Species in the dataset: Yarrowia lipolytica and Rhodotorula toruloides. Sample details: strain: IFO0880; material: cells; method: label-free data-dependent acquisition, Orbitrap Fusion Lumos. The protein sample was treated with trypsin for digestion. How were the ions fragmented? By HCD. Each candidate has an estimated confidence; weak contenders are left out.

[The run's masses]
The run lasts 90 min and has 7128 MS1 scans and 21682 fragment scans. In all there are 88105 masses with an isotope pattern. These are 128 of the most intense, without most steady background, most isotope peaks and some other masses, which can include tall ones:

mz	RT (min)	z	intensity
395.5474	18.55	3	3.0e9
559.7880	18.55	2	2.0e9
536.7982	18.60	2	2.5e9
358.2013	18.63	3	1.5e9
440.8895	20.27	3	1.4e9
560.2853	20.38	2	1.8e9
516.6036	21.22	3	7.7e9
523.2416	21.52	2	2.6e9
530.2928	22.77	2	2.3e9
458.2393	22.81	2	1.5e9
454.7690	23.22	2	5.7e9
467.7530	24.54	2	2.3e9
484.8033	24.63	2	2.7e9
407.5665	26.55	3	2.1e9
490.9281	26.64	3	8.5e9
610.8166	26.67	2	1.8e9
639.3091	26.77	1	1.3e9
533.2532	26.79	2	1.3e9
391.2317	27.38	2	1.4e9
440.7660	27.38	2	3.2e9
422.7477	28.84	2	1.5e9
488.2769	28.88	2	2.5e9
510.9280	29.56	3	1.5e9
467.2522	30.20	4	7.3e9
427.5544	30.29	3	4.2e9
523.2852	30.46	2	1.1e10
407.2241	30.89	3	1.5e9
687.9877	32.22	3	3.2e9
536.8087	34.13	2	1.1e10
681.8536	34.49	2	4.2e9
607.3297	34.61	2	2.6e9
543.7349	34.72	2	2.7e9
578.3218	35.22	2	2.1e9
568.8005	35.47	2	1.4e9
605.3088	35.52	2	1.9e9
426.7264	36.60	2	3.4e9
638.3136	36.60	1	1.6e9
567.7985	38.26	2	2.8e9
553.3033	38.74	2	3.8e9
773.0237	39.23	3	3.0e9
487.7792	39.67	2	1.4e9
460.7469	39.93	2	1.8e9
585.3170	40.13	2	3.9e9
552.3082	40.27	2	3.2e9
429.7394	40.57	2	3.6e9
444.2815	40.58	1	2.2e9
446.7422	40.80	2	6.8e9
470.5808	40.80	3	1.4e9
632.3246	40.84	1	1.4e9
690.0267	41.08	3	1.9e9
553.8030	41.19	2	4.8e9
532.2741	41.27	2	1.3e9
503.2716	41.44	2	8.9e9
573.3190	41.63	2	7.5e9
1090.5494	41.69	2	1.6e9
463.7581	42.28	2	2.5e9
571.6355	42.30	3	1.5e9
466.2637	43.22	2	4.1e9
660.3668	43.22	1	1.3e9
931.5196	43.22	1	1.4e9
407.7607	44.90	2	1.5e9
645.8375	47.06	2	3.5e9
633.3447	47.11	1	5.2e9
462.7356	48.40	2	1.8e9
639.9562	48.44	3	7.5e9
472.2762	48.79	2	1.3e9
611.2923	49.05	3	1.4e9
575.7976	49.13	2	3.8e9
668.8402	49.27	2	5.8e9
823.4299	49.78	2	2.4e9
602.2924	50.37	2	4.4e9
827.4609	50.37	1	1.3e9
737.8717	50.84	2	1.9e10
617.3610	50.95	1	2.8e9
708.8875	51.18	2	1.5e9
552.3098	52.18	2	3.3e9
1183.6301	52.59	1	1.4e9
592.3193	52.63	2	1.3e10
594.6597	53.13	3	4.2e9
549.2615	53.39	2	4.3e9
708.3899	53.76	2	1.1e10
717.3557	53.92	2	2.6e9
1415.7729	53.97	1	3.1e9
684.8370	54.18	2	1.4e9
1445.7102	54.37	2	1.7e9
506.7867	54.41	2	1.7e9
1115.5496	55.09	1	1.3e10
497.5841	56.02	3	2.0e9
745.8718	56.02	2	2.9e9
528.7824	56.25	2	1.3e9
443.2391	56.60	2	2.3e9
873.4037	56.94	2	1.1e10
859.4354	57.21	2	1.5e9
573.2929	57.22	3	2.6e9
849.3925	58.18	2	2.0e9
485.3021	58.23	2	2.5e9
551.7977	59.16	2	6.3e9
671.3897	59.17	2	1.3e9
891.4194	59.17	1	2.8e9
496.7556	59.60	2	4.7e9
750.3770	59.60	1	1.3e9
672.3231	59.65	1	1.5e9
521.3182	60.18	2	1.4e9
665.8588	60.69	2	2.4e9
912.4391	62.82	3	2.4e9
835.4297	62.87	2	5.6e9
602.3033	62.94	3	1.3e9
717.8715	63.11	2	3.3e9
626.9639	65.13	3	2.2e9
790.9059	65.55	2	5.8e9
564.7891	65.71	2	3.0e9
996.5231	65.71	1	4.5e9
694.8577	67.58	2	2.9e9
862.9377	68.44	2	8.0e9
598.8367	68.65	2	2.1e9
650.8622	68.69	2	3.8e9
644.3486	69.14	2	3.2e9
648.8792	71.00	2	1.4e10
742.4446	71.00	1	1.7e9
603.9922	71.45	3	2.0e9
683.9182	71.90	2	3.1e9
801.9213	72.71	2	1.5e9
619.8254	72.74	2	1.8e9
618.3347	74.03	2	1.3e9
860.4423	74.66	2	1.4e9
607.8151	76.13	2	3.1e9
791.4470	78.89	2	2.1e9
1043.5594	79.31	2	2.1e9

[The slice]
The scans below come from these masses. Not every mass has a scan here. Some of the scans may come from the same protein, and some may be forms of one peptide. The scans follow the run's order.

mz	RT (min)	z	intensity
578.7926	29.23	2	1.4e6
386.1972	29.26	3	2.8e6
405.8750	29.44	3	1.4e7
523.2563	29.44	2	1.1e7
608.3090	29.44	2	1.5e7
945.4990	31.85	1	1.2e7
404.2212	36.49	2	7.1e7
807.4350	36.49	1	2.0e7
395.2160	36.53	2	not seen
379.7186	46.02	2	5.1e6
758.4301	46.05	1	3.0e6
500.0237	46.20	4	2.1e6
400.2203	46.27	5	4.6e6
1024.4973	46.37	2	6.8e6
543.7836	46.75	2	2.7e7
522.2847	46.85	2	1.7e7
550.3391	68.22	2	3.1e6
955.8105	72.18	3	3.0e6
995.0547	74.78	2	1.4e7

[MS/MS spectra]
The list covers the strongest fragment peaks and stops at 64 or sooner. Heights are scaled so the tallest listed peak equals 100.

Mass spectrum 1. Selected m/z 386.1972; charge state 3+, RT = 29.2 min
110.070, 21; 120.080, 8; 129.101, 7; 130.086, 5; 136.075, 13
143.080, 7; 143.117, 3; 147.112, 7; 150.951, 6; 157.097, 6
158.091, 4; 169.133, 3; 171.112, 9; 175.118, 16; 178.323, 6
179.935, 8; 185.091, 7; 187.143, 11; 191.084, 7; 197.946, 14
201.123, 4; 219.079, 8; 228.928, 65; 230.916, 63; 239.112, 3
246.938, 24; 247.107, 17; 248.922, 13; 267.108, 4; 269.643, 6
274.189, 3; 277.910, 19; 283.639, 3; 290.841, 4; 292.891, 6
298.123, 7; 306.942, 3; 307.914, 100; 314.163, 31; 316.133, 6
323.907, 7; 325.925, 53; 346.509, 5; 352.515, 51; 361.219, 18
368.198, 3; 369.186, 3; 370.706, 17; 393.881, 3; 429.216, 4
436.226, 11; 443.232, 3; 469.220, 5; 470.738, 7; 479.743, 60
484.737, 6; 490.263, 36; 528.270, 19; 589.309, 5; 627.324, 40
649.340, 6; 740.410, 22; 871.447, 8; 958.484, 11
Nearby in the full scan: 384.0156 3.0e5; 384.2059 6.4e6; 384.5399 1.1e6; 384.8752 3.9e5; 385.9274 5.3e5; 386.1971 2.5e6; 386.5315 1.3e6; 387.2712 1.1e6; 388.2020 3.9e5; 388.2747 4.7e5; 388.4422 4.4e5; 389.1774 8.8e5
First choice: TPSMLHESVR
P(correct): 99%
Fragment assignments: 479.743 (y8++); 352.515 (y9+++); 627.324 (y5); 490.263 (y4); 314.163 (y5++); 740.410 (y6); 110.070 (Imm-H); 528.270 (y9++); 361.219 (y3); 370.706 (y6++); 175.118 (y1); 958.484 (y8); 436.226 (y7++); 171.112 (a2); 871.447 (y7); 470.738 (y8-H2O++); 298.123 (int(PSM-H2O)); 316.133 (int(PSM)); 429.216 (int(PSML)); 158.091 (y1-NH3); 274.189 (y2)

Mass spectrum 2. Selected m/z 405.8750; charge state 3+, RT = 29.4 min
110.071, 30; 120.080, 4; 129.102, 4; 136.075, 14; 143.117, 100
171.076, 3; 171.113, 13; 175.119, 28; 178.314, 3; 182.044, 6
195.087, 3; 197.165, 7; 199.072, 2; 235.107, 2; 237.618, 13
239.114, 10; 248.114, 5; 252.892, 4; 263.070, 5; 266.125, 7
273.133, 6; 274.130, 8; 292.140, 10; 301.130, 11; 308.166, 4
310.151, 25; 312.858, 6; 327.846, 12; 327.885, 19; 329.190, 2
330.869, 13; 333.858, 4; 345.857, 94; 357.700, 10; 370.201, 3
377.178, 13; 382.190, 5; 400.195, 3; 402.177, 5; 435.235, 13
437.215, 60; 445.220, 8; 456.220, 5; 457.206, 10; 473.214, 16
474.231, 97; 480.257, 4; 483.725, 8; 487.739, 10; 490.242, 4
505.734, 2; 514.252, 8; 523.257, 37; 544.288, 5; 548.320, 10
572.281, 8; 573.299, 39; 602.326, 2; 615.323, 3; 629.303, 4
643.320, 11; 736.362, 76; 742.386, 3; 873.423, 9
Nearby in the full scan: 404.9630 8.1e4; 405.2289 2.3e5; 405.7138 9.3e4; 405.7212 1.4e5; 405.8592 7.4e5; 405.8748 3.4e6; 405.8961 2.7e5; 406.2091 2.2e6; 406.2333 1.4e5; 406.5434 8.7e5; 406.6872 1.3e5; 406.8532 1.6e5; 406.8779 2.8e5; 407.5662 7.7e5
First choice: GLATHYVPSDR
P(correct): 99%
Fragment assignments: 143.117 (a2); 474.231 (y4); 736.362 (y6); 437.215 (y7++); 573.299 (y5); 523.257 (y9++); 110.071 (Imm-H); 175.119 (y1); 310.151 (int(ATH)); 473.214 (int(ATHY)); 136.075 (Imm-Y); 237.618 (y4++); 171.113 (b2); 377.178 (y3); 301.130 (int(HY)); 643.320 (b6); 487.739 (y8++); 239.114 (int(TH)); 292.140 (int(ATH-H2O)); 457.206 (y4-NH3); 873.423 (y7); 514.252 (y9-H2O++); 273.133 (int(HY-CO)); 402.177 (int(THY)); 456.220 (y4-H2O); 480.257 (b5); 615.323 (a6); 742.386 (b7); 400.195 (p-NH3+++)

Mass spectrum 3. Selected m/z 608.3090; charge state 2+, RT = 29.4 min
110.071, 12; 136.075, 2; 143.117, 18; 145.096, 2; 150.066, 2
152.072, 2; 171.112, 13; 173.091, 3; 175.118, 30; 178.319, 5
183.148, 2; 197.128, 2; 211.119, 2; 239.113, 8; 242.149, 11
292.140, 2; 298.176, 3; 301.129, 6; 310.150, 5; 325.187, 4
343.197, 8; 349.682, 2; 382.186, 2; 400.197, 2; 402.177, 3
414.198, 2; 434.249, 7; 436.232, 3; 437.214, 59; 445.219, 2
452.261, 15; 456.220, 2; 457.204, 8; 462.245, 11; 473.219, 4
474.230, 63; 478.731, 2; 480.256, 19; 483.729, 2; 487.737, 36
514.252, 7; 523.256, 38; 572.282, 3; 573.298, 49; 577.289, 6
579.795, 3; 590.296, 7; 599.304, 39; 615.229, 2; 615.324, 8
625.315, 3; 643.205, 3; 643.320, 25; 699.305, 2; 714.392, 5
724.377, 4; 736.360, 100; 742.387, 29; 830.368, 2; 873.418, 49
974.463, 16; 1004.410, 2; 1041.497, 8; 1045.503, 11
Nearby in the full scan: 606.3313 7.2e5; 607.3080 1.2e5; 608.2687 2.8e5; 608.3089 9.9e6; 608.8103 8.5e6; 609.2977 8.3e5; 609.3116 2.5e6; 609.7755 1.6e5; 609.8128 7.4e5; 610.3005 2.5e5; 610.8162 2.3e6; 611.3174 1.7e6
The same neutral mass as scan 2, at another charge and at about the same time. Recurring here: scan 2's y1, y4, y5, y6, y7, y7++, y8++ and y9++.
First choice: GLATHYVPSDR
P(correct): 99%
Fragment assignments: 736.360 (y6); 474.230 (y4); 437.214 (y7++); 873.418 (y7); 573.298 (y5); 599.304 (p-H2O++); 523.256 (y9++); 487.737 (y8++); 175.118 (y1); 742.387 (b7); 643.320 (b6); 480.256 (b5); 143.117 (a2); 974.463 (y8); 452.261 (a5); 171.112 (b2); 110.071 (Imm-H); 462.245 (b5-H2O); 242.149 (b3); 1045.503 (y9); 1041.497 (b10); 239.113 (int(TH)); 457.204 (y4-NH3); 615.324 (a6); 343.197 (b4); 514.252 (y9-H2O++); 301.129 (int(HY)); 714.392 (a7); 310.150 (int(ATH)); 724.377 (b7-H2O); 325.187 (b4-H2O); 579.795 (y10++); 402.177 (int(THY)); 173.091 (int(AT)); 478.731 (y8-H2O++); 292.140 (int(ATH-H2O)); 197.128 (int(VP)); 145.096 (int(AT-CO)); 400.197 (int(HYV)); 211.119 (int(TH-CO)); 136.075 (Imm-Y); 456.220 (y4-H2O)

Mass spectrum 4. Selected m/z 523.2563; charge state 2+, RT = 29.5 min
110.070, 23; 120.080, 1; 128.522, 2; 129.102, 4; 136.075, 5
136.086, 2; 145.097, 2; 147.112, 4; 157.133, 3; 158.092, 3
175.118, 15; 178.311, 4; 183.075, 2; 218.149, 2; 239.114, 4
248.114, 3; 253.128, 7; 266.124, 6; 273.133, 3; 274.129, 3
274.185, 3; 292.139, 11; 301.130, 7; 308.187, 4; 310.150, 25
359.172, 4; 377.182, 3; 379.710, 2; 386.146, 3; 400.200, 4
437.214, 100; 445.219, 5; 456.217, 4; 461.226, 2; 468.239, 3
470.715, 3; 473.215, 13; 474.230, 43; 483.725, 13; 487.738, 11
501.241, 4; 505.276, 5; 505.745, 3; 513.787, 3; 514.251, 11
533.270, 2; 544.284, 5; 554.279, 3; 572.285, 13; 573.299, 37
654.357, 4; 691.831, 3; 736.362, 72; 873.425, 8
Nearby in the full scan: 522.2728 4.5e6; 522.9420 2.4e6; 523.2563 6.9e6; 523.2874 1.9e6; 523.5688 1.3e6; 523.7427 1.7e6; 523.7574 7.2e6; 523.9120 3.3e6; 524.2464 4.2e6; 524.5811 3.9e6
Relative to scan 2, the neutral mass is about 170.11 Da lighter. The two peak together, so the shorter may have broken off the longer in the ion source. Shared peaks include scan 2's y1, y3, y4, y5, y6, y7, y7++ and y8++. Shifted by that mass: that scan's b5 to 310.150 (b3 here), b6 to 473.215 (b4 here), b7 to 572.285 (b5 here).
First choice: ATHYVPSDR
P(correct): 99%
Fragment assignments: 437.214 (y7++); 736.362 (y6); 474.230 (y4); 573.299 (y5); 310.150 (b3); 110.070 (Imm-H); 175.118 (y1); 473.215 (b4); 572.285 (b5); 487.738 (y8++); 292.139 (b3-H2O); 514.251 (p-H2O++); 873.425 (y7); 301.130 (int(HY)); 445.219 (a4); 544.284 (a5); 136.075 (Imm-Y); 239.114 (int(TH)); 501.241 (int(THYV)); 456.217 (y4-H2O); 359.172 (y3-H2O); 400.200 (int(HYV)); 377.182 (y3); 158.092 (y1-NH3); 273.133 (int(HY-CO)); 554.279 (b5-H2O); 145.097 (a2)

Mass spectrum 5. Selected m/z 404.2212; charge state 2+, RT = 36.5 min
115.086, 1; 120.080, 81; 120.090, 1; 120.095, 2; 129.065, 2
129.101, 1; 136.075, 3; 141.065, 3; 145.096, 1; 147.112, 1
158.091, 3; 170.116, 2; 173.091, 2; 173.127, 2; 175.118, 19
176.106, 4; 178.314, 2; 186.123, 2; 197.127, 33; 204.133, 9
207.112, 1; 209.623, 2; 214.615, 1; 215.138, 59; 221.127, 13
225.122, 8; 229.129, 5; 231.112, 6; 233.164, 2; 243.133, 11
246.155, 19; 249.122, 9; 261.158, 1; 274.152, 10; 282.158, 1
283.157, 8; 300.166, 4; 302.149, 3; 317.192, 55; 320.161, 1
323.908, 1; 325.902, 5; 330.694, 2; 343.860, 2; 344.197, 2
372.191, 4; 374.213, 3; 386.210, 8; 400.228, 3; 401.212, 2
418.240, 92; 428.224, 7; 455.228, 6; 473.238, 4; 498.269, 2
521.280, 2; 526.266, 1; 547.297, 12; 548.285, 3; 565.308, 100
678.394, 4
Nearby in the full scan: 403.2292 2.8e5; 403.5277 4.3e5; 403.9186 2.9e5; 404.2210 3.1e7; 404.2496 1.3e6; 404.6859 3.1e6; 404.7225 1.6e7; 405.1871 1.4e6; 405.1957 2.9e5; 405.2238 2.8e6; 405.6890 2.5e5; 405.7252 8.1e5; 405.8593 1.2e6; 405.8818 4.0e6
First choice: ELFTAAR
P(correct): 98%
Fragment assignments: 565.308 (y5); 418.240 (y4); 120.080 (Imm-F); 215.138 (a2); 317.192 (y3); 175.118 (y1); 246.155 (y2); 221.127 (int(FT-CO)); 547.297 (y5-H2O); 243.133 (b2); 274.152 (y5-H2O++); 249.122 (int(FT)); 225.122 (b2-H2O); 283.157 (y5++); 231.112 (int(FT-H2O)); 229.129 (y2-NH3); 300.166 (y3-NH3); 678.394 (y6); 372.191 (b3-H2O); 473.238 (b4-H2O); 158.091 (y1-NH3); 548.285 (y5-NH3); 302.149 (int(FTA-H2O)); 400.228 (y4-H2O); 401.212 (y4-NH3); 330.694 (y6-H2O++); 233.164 (int(LF-CO)); 173.091 (int(TA)); 209.623 (y4++); 261.158 (int(LF)); 145.096 (int(TA-CO)); 320.161 (int(FTA))

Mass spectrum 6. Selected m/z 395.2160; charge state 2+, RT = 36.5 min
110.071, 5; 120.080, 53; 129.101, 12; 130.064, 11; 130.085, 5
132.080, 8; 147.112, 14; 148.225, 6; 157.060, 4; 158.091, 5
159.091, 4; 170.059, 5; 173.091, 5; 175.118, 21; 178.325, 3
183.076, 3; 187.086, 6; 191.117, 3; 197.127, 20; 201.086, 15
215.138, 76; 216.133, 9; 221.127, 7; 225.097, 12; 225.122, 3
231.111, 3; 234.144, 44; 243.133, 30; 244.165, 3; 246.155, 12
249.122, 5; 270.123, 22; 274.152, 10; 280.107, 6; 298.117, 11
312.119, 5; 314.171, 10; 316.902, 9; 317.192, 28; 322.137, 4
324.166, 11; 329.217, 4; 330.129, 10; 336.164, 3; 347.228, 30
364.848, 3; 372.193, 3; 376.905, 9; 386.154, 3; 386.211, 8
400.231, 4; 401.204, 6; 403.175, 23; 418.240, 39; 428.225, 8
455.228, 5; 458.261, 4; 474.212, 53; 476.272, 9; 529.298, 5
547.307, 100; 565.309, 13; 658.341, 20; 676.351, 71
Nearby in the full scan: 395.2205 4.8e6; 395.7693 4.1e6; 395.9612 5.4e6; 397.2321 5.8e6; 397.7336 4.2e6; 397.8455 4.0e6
First choice: ELFT[Dehydrated]AAR
P(correct): 30%
Other possibilities: E[Dehydrated]LFTAAR, 15%
Localization is not certain.
Fragment assignments, assuming the first: 215.138 (a2); 120.080 (Imm-F); 243.133 (b2); 317.192 (y3); 175.118 (y1); 246.155 (y2); 274.152 (y5++); 386.211 (p-H2O++); 455.228 (b4-H2O); 158.091 (y1-NH3); 400.231 (y4); 225.122 (b2-H2O); 372.193 (b3-H2O)

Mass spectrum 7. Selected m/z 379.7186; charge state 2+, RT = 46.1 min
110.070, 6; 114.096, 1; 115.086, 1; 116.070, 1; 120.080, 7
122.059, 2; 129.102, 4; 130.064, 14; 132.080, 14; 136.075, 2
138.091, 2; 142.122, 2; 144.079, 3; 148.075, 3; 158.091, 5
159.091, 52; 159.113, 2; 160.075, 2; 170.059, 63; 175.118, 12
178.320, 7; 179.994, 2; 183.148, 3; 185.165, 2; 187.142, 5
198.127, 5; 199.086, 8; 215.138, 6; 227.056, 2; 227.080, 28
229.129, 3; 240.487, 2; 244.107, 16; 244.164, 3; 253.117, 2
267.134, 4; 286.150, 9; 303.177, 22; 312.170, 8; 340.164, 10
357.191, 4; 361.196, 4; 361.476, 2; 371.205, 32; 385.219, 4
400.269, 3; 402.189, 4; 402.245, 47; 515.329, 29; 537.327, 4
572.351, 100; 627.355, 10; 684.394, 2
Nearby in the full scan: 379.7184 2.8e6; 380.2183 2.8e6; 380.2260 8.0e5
First choice: WGLVGAR
P(correct): 99%
Fragment assignments: 572.351 (y6); 159.091 (Imm-W); 402.245 (y4); 371.205 (p-NH3++); 515.329 (y5); 303.177 (y3); 244.107 (b2); 175.118 (y1); 286.150 (y3-NH3); 158.091 (y1-NH3); 357.191 (b3); 385.219 (y4-NH3); 229.129 (y2-NH3)

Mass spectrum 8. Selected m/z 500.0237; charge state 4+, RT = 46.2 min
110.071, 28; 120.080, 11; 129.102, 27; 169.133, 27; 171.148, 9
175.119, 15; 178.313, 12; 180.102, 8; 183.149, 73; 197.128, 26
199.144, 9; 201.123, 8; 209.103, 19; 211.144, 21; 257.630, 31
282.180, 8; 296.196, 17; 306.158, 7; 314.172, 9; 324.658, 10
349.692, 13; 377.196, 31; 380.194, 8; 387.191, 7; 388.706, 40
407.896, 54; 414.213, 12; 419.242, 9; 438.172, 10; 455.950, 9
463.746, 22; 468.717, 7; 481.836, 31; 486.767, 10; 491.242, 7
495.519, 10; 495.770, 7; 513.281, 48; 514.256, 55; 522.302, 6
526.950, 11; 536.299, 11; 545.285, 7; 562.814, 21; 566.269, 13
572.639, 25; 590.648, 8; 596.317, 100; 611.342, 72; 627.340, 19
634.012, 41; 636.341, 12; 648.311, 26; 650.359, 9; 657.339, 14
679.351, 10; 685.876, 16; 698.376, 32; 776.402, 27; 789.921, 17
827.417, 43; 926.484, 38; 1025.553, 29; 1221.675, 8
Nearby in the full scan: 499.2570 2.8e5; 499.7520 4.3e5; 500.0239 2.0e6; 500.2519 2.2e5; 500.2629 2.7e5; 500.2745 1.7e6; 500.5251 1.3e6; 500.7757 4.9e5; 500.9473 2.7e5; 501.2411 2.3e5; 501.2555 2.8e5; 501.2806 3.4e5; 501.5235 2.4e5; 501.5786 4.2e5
First choice: PIAHNDKPVVVEALHAMR
P(correct): 99%
Fragment assignments: 596.317 (y16+++); 183.149 (a2); 611.342 (y11++); 514.256 (y4); 407.896 (y11+++); 513.281 (y9++); 827.417 (y7); 634.012 (y17+++); 388.706 (b7++); 926.484 (y8); 698.376 (y6); 257.630 (y4++); 377.196 (y3); 1025.553 (y9); 110.071 (Imm-H); 169.133 (int(PV-CO)); 776.402 (b7); 197.128 (int(PV)); 648.311 (b6); 572.639 (y15+++); 463.746 (y8++); 562.814 (y10++); 211.144 (b2); 209.103 (int(AH)); 627.340 (y5); 789.921 (y14++); 296.196 (int(PVV)); 685.876 (b13++); 175.119 (y1); 349.692 (y6++); 414.213 (y7++); 526.950 (y14+++); 536.299 (b10++); 486.767 (b9++); 495.519 (p-H2O++++); 324.658 (b6++); 438.172 (int(AHND)); 419.242 (b4); 171.148 (int(VV-CO)); 314.172 (y5++); 650.359 (b12++); 199.144 (int(VV)); 380.194 (b7-NH3++); 1221.675 (y11); 282.180 (b3); 306.158 (y2); 495.770 (p-NH3++++)

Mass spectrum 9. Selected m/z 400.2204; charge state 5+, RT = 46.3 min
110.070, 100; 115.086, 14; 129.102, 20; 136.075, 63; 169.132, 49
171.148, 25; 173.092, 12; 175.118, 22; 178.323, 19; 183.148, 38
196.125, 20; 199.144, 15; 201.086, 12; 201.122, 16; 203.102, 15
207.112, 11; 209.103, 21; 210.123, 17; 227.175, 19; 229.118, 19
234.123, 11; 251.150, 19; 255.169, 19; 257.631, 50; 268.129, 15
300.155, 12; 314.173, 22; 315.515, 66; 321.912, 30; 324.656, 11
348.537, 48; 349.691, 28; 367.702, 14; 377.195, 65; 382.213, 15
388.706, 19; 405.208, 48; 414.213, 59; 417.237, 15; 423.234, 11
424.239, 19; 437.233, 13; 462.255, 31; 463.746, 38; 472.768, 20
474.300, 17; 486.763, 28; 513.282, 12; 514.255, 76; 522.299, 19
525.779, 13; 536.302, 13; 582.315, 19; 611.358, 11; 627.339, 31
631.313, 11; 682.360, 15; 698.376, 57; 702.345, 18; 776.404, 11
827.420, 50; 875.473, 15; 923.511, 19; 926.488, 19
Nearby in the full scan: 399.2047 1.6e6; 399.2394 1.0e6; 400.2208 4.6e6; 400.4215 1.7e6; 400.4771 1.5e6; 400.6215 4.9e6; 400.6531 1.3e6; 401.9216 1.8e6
Same neutral mass as scan 8, at another charge and at about the same time. Recurring here: that scan's y5++, y6, y6++, y7, y7++, y8, y8++ and y9++.
First choice: PIAHNDKPVVVEALHAMR
P(correct): 99%
Fragment assignments: 110.070 (Imm-H); 514.255 (y4); 377.195 (y3); 414.213 (y7++); 698.376 (y6); 257.631 (y4++); 827.420 (y7); 405.208 (y7-H2O++); 463.746 (y8++); 183.148 (a2); 627.339 (y5); 486.763 (b9++); 349.691 (y6++); 171.148 (int(VV-CO)); 175.118 (y1); 314.173 (y5++); 209.103 (int(AH)); 926.488 (y8); 251.150 (int(LH)); 229.118 (int(VE)); 388.706 (b7++); 210.123 (b4++); 201.122 (int(VE-CO)); 199.144 (int(VV)); 536.302 (b10++); 437.233 (b8++); 173.092 (int(EA-CO)); 300.155 (int(VEA)); 513.282 (y9++); 201.086 (int(EA)); 776.404 (b7); 324.656 (b6++)

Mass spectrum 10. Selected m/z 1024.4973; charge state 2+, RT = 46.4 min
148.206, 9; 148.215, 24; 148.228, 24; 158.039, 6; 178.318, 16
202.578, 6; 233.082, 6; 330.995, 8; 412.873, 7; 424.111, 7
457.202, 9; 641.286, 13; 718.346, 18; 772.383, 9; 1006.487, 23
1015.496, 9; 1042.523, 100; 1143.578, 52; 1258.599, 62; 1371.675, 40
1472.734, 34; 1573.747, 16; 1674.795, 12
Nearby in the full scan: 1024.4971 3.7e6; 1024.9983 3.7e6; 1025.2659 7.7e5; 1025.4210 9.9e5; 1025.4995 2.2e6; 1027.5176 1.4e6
First choice: GSSAATTTLDTPNLSASNSPR
P(correct): 90%
Fragment assignments: 1042.523 (y10); 1258.599 (y12); 1143.578 (y11); 1371.675 (y13); 1472.734 (y14); 718.346 (y7); 1015.496 (p-H2O++); 772.383 (b9-H2O); 457.202 (b6-H2O)

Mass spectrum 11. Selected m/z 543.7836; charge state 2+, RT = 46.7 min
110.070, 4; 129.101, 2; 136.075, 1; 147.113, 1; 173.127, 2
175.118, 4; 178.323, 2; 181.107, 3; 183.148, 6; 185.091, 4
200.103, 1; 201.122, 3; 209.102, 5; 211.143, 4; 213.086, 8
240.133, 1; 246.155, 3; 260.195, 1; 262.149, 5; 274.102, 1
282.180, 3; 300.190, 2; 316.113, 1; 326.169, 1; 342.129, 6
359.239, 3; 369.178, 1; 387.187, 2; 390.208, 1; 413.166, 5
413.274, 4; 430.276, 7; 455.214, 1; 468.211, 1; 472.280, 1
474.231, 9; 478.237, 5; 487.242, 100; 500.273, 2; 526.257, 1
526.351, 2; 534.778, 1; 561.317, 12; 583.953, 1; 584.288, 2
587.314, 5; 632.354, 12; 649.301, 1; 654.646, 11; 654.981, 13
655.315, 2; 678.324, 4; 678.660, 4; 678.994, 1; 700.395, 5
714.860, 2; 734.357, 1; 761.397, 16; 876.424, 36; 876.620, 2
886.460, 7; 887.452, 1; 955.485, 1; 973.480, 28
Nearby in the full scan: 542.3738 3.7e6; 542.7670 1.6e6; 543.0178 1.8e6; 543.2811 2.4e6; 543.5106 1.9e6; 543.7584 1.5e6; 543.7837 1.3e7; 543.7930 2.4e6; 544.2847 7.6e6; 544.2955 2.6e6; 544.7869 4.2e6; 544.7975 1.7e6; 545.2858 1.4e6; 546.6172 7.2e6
First choice: IPDEAMAIAR
P(correct): 99%
Fragment assignments: 487.242 (y9++); 876.424 (y8); 973.480 (y9); 761.397 (y7); 561.317 (y5); 632.354 (y6); 213.086 (int(PD)); 430.276 (y4); 342.129 (int(PDE)); 183.148 (a2); 413.166 (int(PDEA)); 478.237 (y9-H2O++); 175.118 (y1); 211.143 (b2); 185.091 (int(PD-CO)); 359.239 (y3); 246.155 (y2); 326.169 (b3); 455.214 (b4); 534.778 (p-H2O++); 316.113 (int(DEA))
Probably mixed in: LSGELLPDSR, charge 2, m/z 543.79; its peaks: 201.122 (b2); 262.149 (y2); 387.187 (b4); 474.231 (y4); 500.273 (b5); 587.314 (y5); 700.395 (y6); 886.460 (y8)

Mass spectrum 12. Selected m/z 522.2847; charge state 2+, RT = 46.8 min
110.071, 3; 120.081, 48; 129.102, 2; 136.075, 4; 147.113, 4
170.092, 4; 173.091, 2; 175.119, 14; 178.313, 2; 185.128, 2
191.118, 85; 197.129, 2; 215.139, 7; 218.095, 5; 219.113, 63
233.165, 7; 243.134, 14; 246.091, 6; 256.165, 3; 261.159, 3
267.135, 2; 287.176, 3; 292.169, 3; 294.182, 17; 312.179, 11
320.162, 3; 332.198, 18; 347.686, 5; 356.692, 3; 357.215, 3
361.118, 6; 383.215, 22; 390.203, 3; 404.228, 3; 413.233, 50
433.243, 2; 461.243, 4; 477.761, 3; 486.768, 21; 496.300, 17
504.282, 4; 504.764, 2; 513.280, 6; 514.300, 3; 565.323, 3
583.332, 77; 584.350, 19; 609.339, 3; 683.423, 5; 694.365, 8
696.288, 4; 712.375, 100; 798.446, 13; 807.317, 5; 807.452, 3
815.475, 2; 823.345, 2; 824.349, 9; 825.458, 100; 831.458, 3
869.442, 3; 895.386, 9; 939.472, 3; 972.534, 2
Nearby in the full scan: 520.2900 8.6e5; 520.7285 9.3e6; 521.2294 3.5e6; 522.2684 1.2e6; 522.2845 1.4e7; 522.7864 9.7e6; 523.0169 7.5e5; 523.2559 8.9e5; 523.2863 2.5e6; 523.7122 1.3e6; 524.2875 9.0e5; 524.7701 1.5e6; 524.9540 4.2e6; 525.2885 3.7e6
First choice: AFLESLAHR
P(correct): 99%
Fragment assignments: 712.375 (y6); 825.458 (y7); 191.118 (a2); 583.332 (y5); 219.113 (b2); 413.233 (y7++); 120.081 (Imm-F); 383.215 (y3); 486.768 (y8++); 332.198 (b3); 496.300 (y4); 175.119 (y1); 243.134 (int(LE)); 312.179 (y2); 694.365 (y6-H2O); 233.165 (int(FL-CO)); 215.139 (int(LE-CO)); 513.280 (p-H2O++); 347.686 (y6-H2O++); 461.243 (b4); 356.692 (y6++); 292.169 (y5++); 404.228 (y7-H2O++); 807.452 (y7-H2O); 261.159 (int(FL)); 477.761 (y8-H2O++); 565.323 (y5-H2O); 390.203 (int(FLE)); 110.071 (Imm-H); 185.128 (int(LA)); 972.534 (y8); 433.243 (a4)

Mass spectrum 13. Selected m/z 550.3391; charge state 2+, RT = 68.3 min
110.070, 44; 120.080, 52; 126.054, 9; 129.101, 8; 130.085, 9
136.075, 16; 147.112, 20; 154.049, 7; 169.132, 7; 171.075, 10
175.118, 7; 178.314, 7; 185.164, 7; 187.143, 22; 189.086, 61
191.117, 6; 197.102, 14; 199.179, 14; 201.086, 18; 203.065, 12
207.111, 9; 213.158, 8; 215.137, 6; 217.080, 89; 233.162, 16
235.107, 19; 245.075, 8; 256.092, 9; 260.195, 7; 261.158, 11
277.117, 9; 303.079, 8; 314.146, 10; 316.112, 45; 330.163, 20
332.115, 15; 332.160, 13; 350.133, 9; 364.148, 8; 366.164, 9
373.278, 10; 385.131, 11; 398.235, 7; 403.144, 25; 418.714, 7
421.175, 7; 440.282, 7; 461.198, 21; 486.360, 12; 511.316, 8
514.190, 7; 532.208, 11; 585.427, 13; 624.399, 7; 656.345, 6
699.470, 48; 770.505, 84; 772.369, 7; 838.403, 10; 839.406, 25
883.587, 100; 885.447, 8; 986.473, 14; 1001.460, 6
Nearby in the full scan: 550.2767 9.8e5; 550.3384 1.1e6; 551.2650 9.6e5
First choice: SELANVILIK
P(correct): 99%
Fragment assignments: 883.587 (y8); 217.080 (b2); 770.505 (y7); 189.086 (a2); 699.470 (y6); 147.112 (y1); 330.163 (b3); 585.427 (y5); 486.360 (y4); 373.278 (y3); 130.085 (y1-NH3); 213.158 (int(VI)); 129.101 (y1-H2O); 260.195 (y2); 185.164 (int(VI-CO)); 440.282 (int(NVIL)); 398.235 (int(LANV))

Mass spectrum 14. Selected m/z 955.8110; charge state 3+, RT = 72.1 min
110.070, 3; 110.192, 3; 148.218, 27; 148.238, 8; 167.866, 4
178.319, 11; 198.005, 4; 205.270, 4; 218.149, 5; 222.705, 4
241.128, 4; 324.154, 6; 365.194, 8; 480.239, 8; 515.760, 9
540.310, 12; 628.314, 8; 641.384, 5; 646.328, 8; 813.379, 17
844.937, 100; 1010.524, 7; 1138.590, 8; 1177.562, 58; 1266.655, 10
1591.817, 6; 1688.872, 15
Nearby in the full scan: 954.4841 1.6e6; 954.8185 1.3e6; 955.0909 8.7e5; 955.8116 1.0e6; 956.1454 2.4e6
First choice: HQVPPSPFSAEPPEVQQYQMSALVAK
P(correct): 90%
Fragment assignments: 844.937 (y15++); 1177.562 (b11); 1688.872 (y15); 1266.655 (y11); 515.760 (b10-H2O++); 365.194 (b3); 646.328 (b6); 480.239 (b9-H2O++); 628.314 (b6-H2O); 1138.590 (y10); 1010.524 (y9); 324.154 (int(EPP)); 1591.817 (y14); 218.149 (y2); 110.070 (Imm-H)

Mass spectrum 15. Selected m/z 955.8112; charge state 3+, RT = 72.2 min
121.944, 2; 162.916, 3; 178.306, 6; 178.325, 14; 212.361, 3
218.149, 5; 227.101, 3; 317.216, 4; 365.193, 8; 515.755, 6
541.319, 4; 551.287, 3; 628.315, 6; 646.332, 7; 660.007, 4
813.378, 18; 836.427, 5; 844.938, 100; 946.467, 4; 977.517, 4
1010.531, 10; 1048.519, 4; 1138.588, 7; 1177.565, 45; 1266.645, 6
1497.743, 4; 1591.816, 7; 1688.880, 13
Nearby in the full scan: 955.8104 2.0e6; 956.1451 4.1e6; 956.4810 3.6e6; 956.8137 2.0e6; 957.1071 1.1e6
Same precursor as scan 14 and at about the same time. Recurring here: that scan's b11, y2, y9, y10, y11, y14, y15 and y15++.
First choice: HQVPPSPFSAEPPEVQQYQMSALVAK
P(correct): 90%
Fragment assignments: 844.938 (y15++); 1177.565 (b11); 1688.880 (y15); 1010.531 (y9); 365.193 (b3); 1591.816 (y14); 1138.588 (y10); 646.332 (b6); 1266.645 (y11); 515.755 (b10-H2O++); 628.315 (b6-H2O); 218.149 (y2); 836.427 (y15-NH3++); 1048.519 (b10); 317.216 (y3); 227.101 (int(EP))

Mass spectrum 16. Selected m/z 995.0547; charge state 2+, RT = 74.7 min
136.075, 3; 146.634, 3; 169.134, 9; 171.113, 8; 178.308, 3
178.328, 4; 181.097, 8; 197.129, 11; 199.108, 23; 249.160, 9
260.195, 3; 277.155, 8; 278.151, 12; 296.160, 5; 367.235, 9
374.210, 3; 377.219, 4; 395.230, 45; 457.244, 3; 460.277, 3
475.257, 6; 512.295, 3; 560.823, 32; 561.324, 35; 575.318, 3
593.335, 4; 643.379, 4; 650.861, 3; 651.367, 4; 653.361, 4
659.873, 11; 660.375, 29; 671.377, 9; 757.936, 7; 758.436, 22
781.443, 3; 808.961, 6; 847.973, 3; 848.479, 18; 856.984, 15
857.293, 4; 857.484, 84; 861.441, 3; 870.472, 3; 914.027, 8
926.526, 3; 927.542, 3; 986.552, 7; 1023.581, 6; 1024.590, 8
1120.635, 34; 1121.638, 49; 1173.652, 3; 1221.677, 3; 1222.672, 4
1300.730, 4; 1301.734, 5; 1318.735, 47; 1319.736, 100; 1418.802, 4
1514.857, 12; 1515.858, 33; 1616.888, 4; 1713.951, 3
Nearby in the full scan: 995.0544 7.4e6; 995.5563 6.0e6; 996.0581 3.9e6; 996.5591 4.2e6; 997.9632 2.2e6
First choice: YLPTPVPTPPPAGAAVAELK
P(correct): 99%
Fragment assignments: 1318.735 (y14); 395.230 (int(PTPV)); 561.324 (y12++ M+1); 1120.635 (y12); 560.823 (y12++); 758.436 (y8); 848.479 (y18-NH3++); 856.984 (y18++); 1514.857 (y16); 278.151 (int(PTP-H2O)); 659.873 (y14++); 671.377 (b6); 249.160 (a2); 277.155 (b2); 1024.590 (y11 M+1); 757.936 (y16++); 986.552 (p-NH3++); 1023.581 (y11); 475.257 (b4); 296.160 (int(PTP)); 1301.734 (y14-H2O M+1); 1222.672 (y13 M+1); 653.361 (b6-H2O); 651.367 (y14-NH3++); 1300.730 (y14-H2O); 643.379 (a6); 650.861 (y14-H2O++); 1221.677 (y13); 136.075 (Imm-Y); 460.277 (y4); 260.195 (y2); 457.244 (b4-H2O); 374.210 (b3); 847.973 (y18-H2O++); 512.295 (y11++); 926.526 (y10)

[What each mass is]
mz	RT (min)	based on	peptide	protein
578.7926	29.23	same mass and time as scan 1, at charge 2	TPSMLHESVR	BY PROTMAP: gi|472584333|gb|EMS21927.1| Rho guanyl-nucleotide exchange factor [Rhodosporidium toruloides NP11] gi|647395334|emb|CDR36662.1| RHTO0S02e05182g1_1 [Rhodosporidium toruloides] (A0A0K3CFW5)
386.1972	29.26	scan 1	TPSMLHESVR	BY PROTMAP: gi|472584333|gb|EMS21927.1| Rho guanyl-nucleotide exchange factor [Rhodosporidium toruloides NP11] gi|647395334|emb|CDR36662.1| RHTO0S02e05182g1_1 [Rhodosporidium toruloides] (A0A0K3CFW5)
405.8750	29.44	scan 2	GLATHYVPSDR	3-hydroxyisobutyryl-CoA hydrolase (A0A0K3CH59)
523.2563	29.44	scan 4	ATHYVPSDR	3-hydroxyisobutyryl-CoA hydrolase (A0A0K3CH59)
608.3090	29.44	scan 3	GLATHYVPSDR	3-hydroxyisobutyryl-CoA hydrolase (A0A0K3CH59)
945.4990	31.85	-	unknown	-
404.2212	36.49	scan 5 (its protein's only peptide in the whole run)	ELFTAAR	BY PROTMAP: gi|472587738|gb|EMS25234.1| ATP-dependent metalloendopeptidase [Rhodosporidium toruloides NP11] gi|647398798|emb|CDR43032.1| RHTO0S07e06942g1_1 [Rhodosporidium toruloides] (A0A0K3CH93) (rests on one peptide)
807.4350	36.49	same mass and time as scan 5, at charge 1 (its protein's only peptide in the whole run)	ELFTAAR	BY PROTMAP: gi|472587738|gb|EMS25234.1| ATP-dependent metalloendopeptidase [Rhodosporidium toruloides NP11] gi|647398798|emb|CDR43032.1| RHTO0S07e06942g1_1 [Rhodosporidium toruloides] (A0A0K3CH93) (rests on one peptide)
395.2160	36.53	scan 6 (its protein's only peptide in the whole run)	ELFT[Dehydrated]AAR (only a guess)	BY PROTMAP: gi|472587738|gb|EMS25234.1| ATP-dependent metalloendopeptidase [Rhodosporidium toruloides NP11] gi|647398798|emb|CDR43032.1| RHTO0S07e06942g1_1 [Rhodosporidium toruloides] (A0A0K3CH93), if the peptide is right (rests on one peptide)
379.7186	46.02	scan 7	WGLVGAR	Elongator complex protein 5 (A0A0K3CI83)
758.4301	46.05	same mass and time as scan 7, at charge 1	WGLVGAR	Elongator complex protein 5 (A0A0K3CI83)
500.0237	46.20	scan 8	PIAHNDKPVVVEALHAMR	3-hydroxyisobutyryl-CoA hydrolase (A0A0K3CH59)
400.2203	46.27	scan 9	PIAHNDKPVVVEALHAMR	3-hydroxyisobutyryl-CoA hydrolase (A0A0K3CH59)
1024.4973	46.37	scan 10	GSSAATTTLDTPNLSASNSPR	BY PROTMAP: gi|472584333|gb|EMS21927.1| Rho guanyl-nucleotide exchange factor [Rhodosporidium toruloides NP11] gi|647395334|emb|CDR36662.1| RHTO0S02e05182g1_1 [Rhodosporidium toruloides] (A0A0K3CFW5)
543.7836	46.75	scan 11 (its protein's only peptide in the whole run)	IPDEAMAIAR	Alpha/Beta hydrolase fold (A0A0K3CG84) (rests on one peptide)
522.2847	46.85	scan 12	AFLESLAHR	Elongator complex protein 5 (A0A0K3CI83)
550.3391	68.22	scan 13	SELANVILIK	3-hydroxyisobutyryl-CoA hydrolase (A0A0K3CH59)
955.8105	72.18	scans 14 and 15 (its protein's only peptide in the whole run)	HQVPPSPFSAEPPEVQQYQMSALVAK	Uncharacterized protein (A0A2S9ZVH0) (rests on one peptide)
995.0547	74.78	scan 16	YLPTPVPTPPPAGAAVAELK	BY PROTMAP: gi|472583525|gb|EMS21158.1| galactose-proton symport [Rhodosporidium toruloides NP11] gi|647396887|emb|CDR39548.1| RHTO0S04e06304g1_1 [Rhodosporidium toruloides] (A0A0K3C6X8)

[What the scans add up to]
- Scans 1 and 10: 2 peptides of BY PROTMAP: gi|472584333|gb|EMS21927.1| Rho guanyl-nucleotide exchange factor [Rhodosporidium toruloides NP11] gi|647395334|emb|CDR36662.1| RHTO0S02e05182g1_1 [Rhodosporidium toruloides] (FGENESH: predicted gene_8.330, A0A0K3CFW5). These scans cover residues 693-713 and 875-884 of its 1320 residues.
- Scans 2, 3, 4, 8, 9 and 13: 4 peptides of 3-hydroxyisobutyryl-CoA hydrolase (FGENESH: predicted gene_7.106, A0A0K3CH59). These scans cover residues 46-63, 94-103 and 228-238 of its 541 residues.
- Scans 7 and 12: 2 peptides of Elongator complex protein 5 (FGENESH: predicted gene_8.48, A0A0K3CI83). These scans cover residues 266-274 and 362-368 of its 515 residues.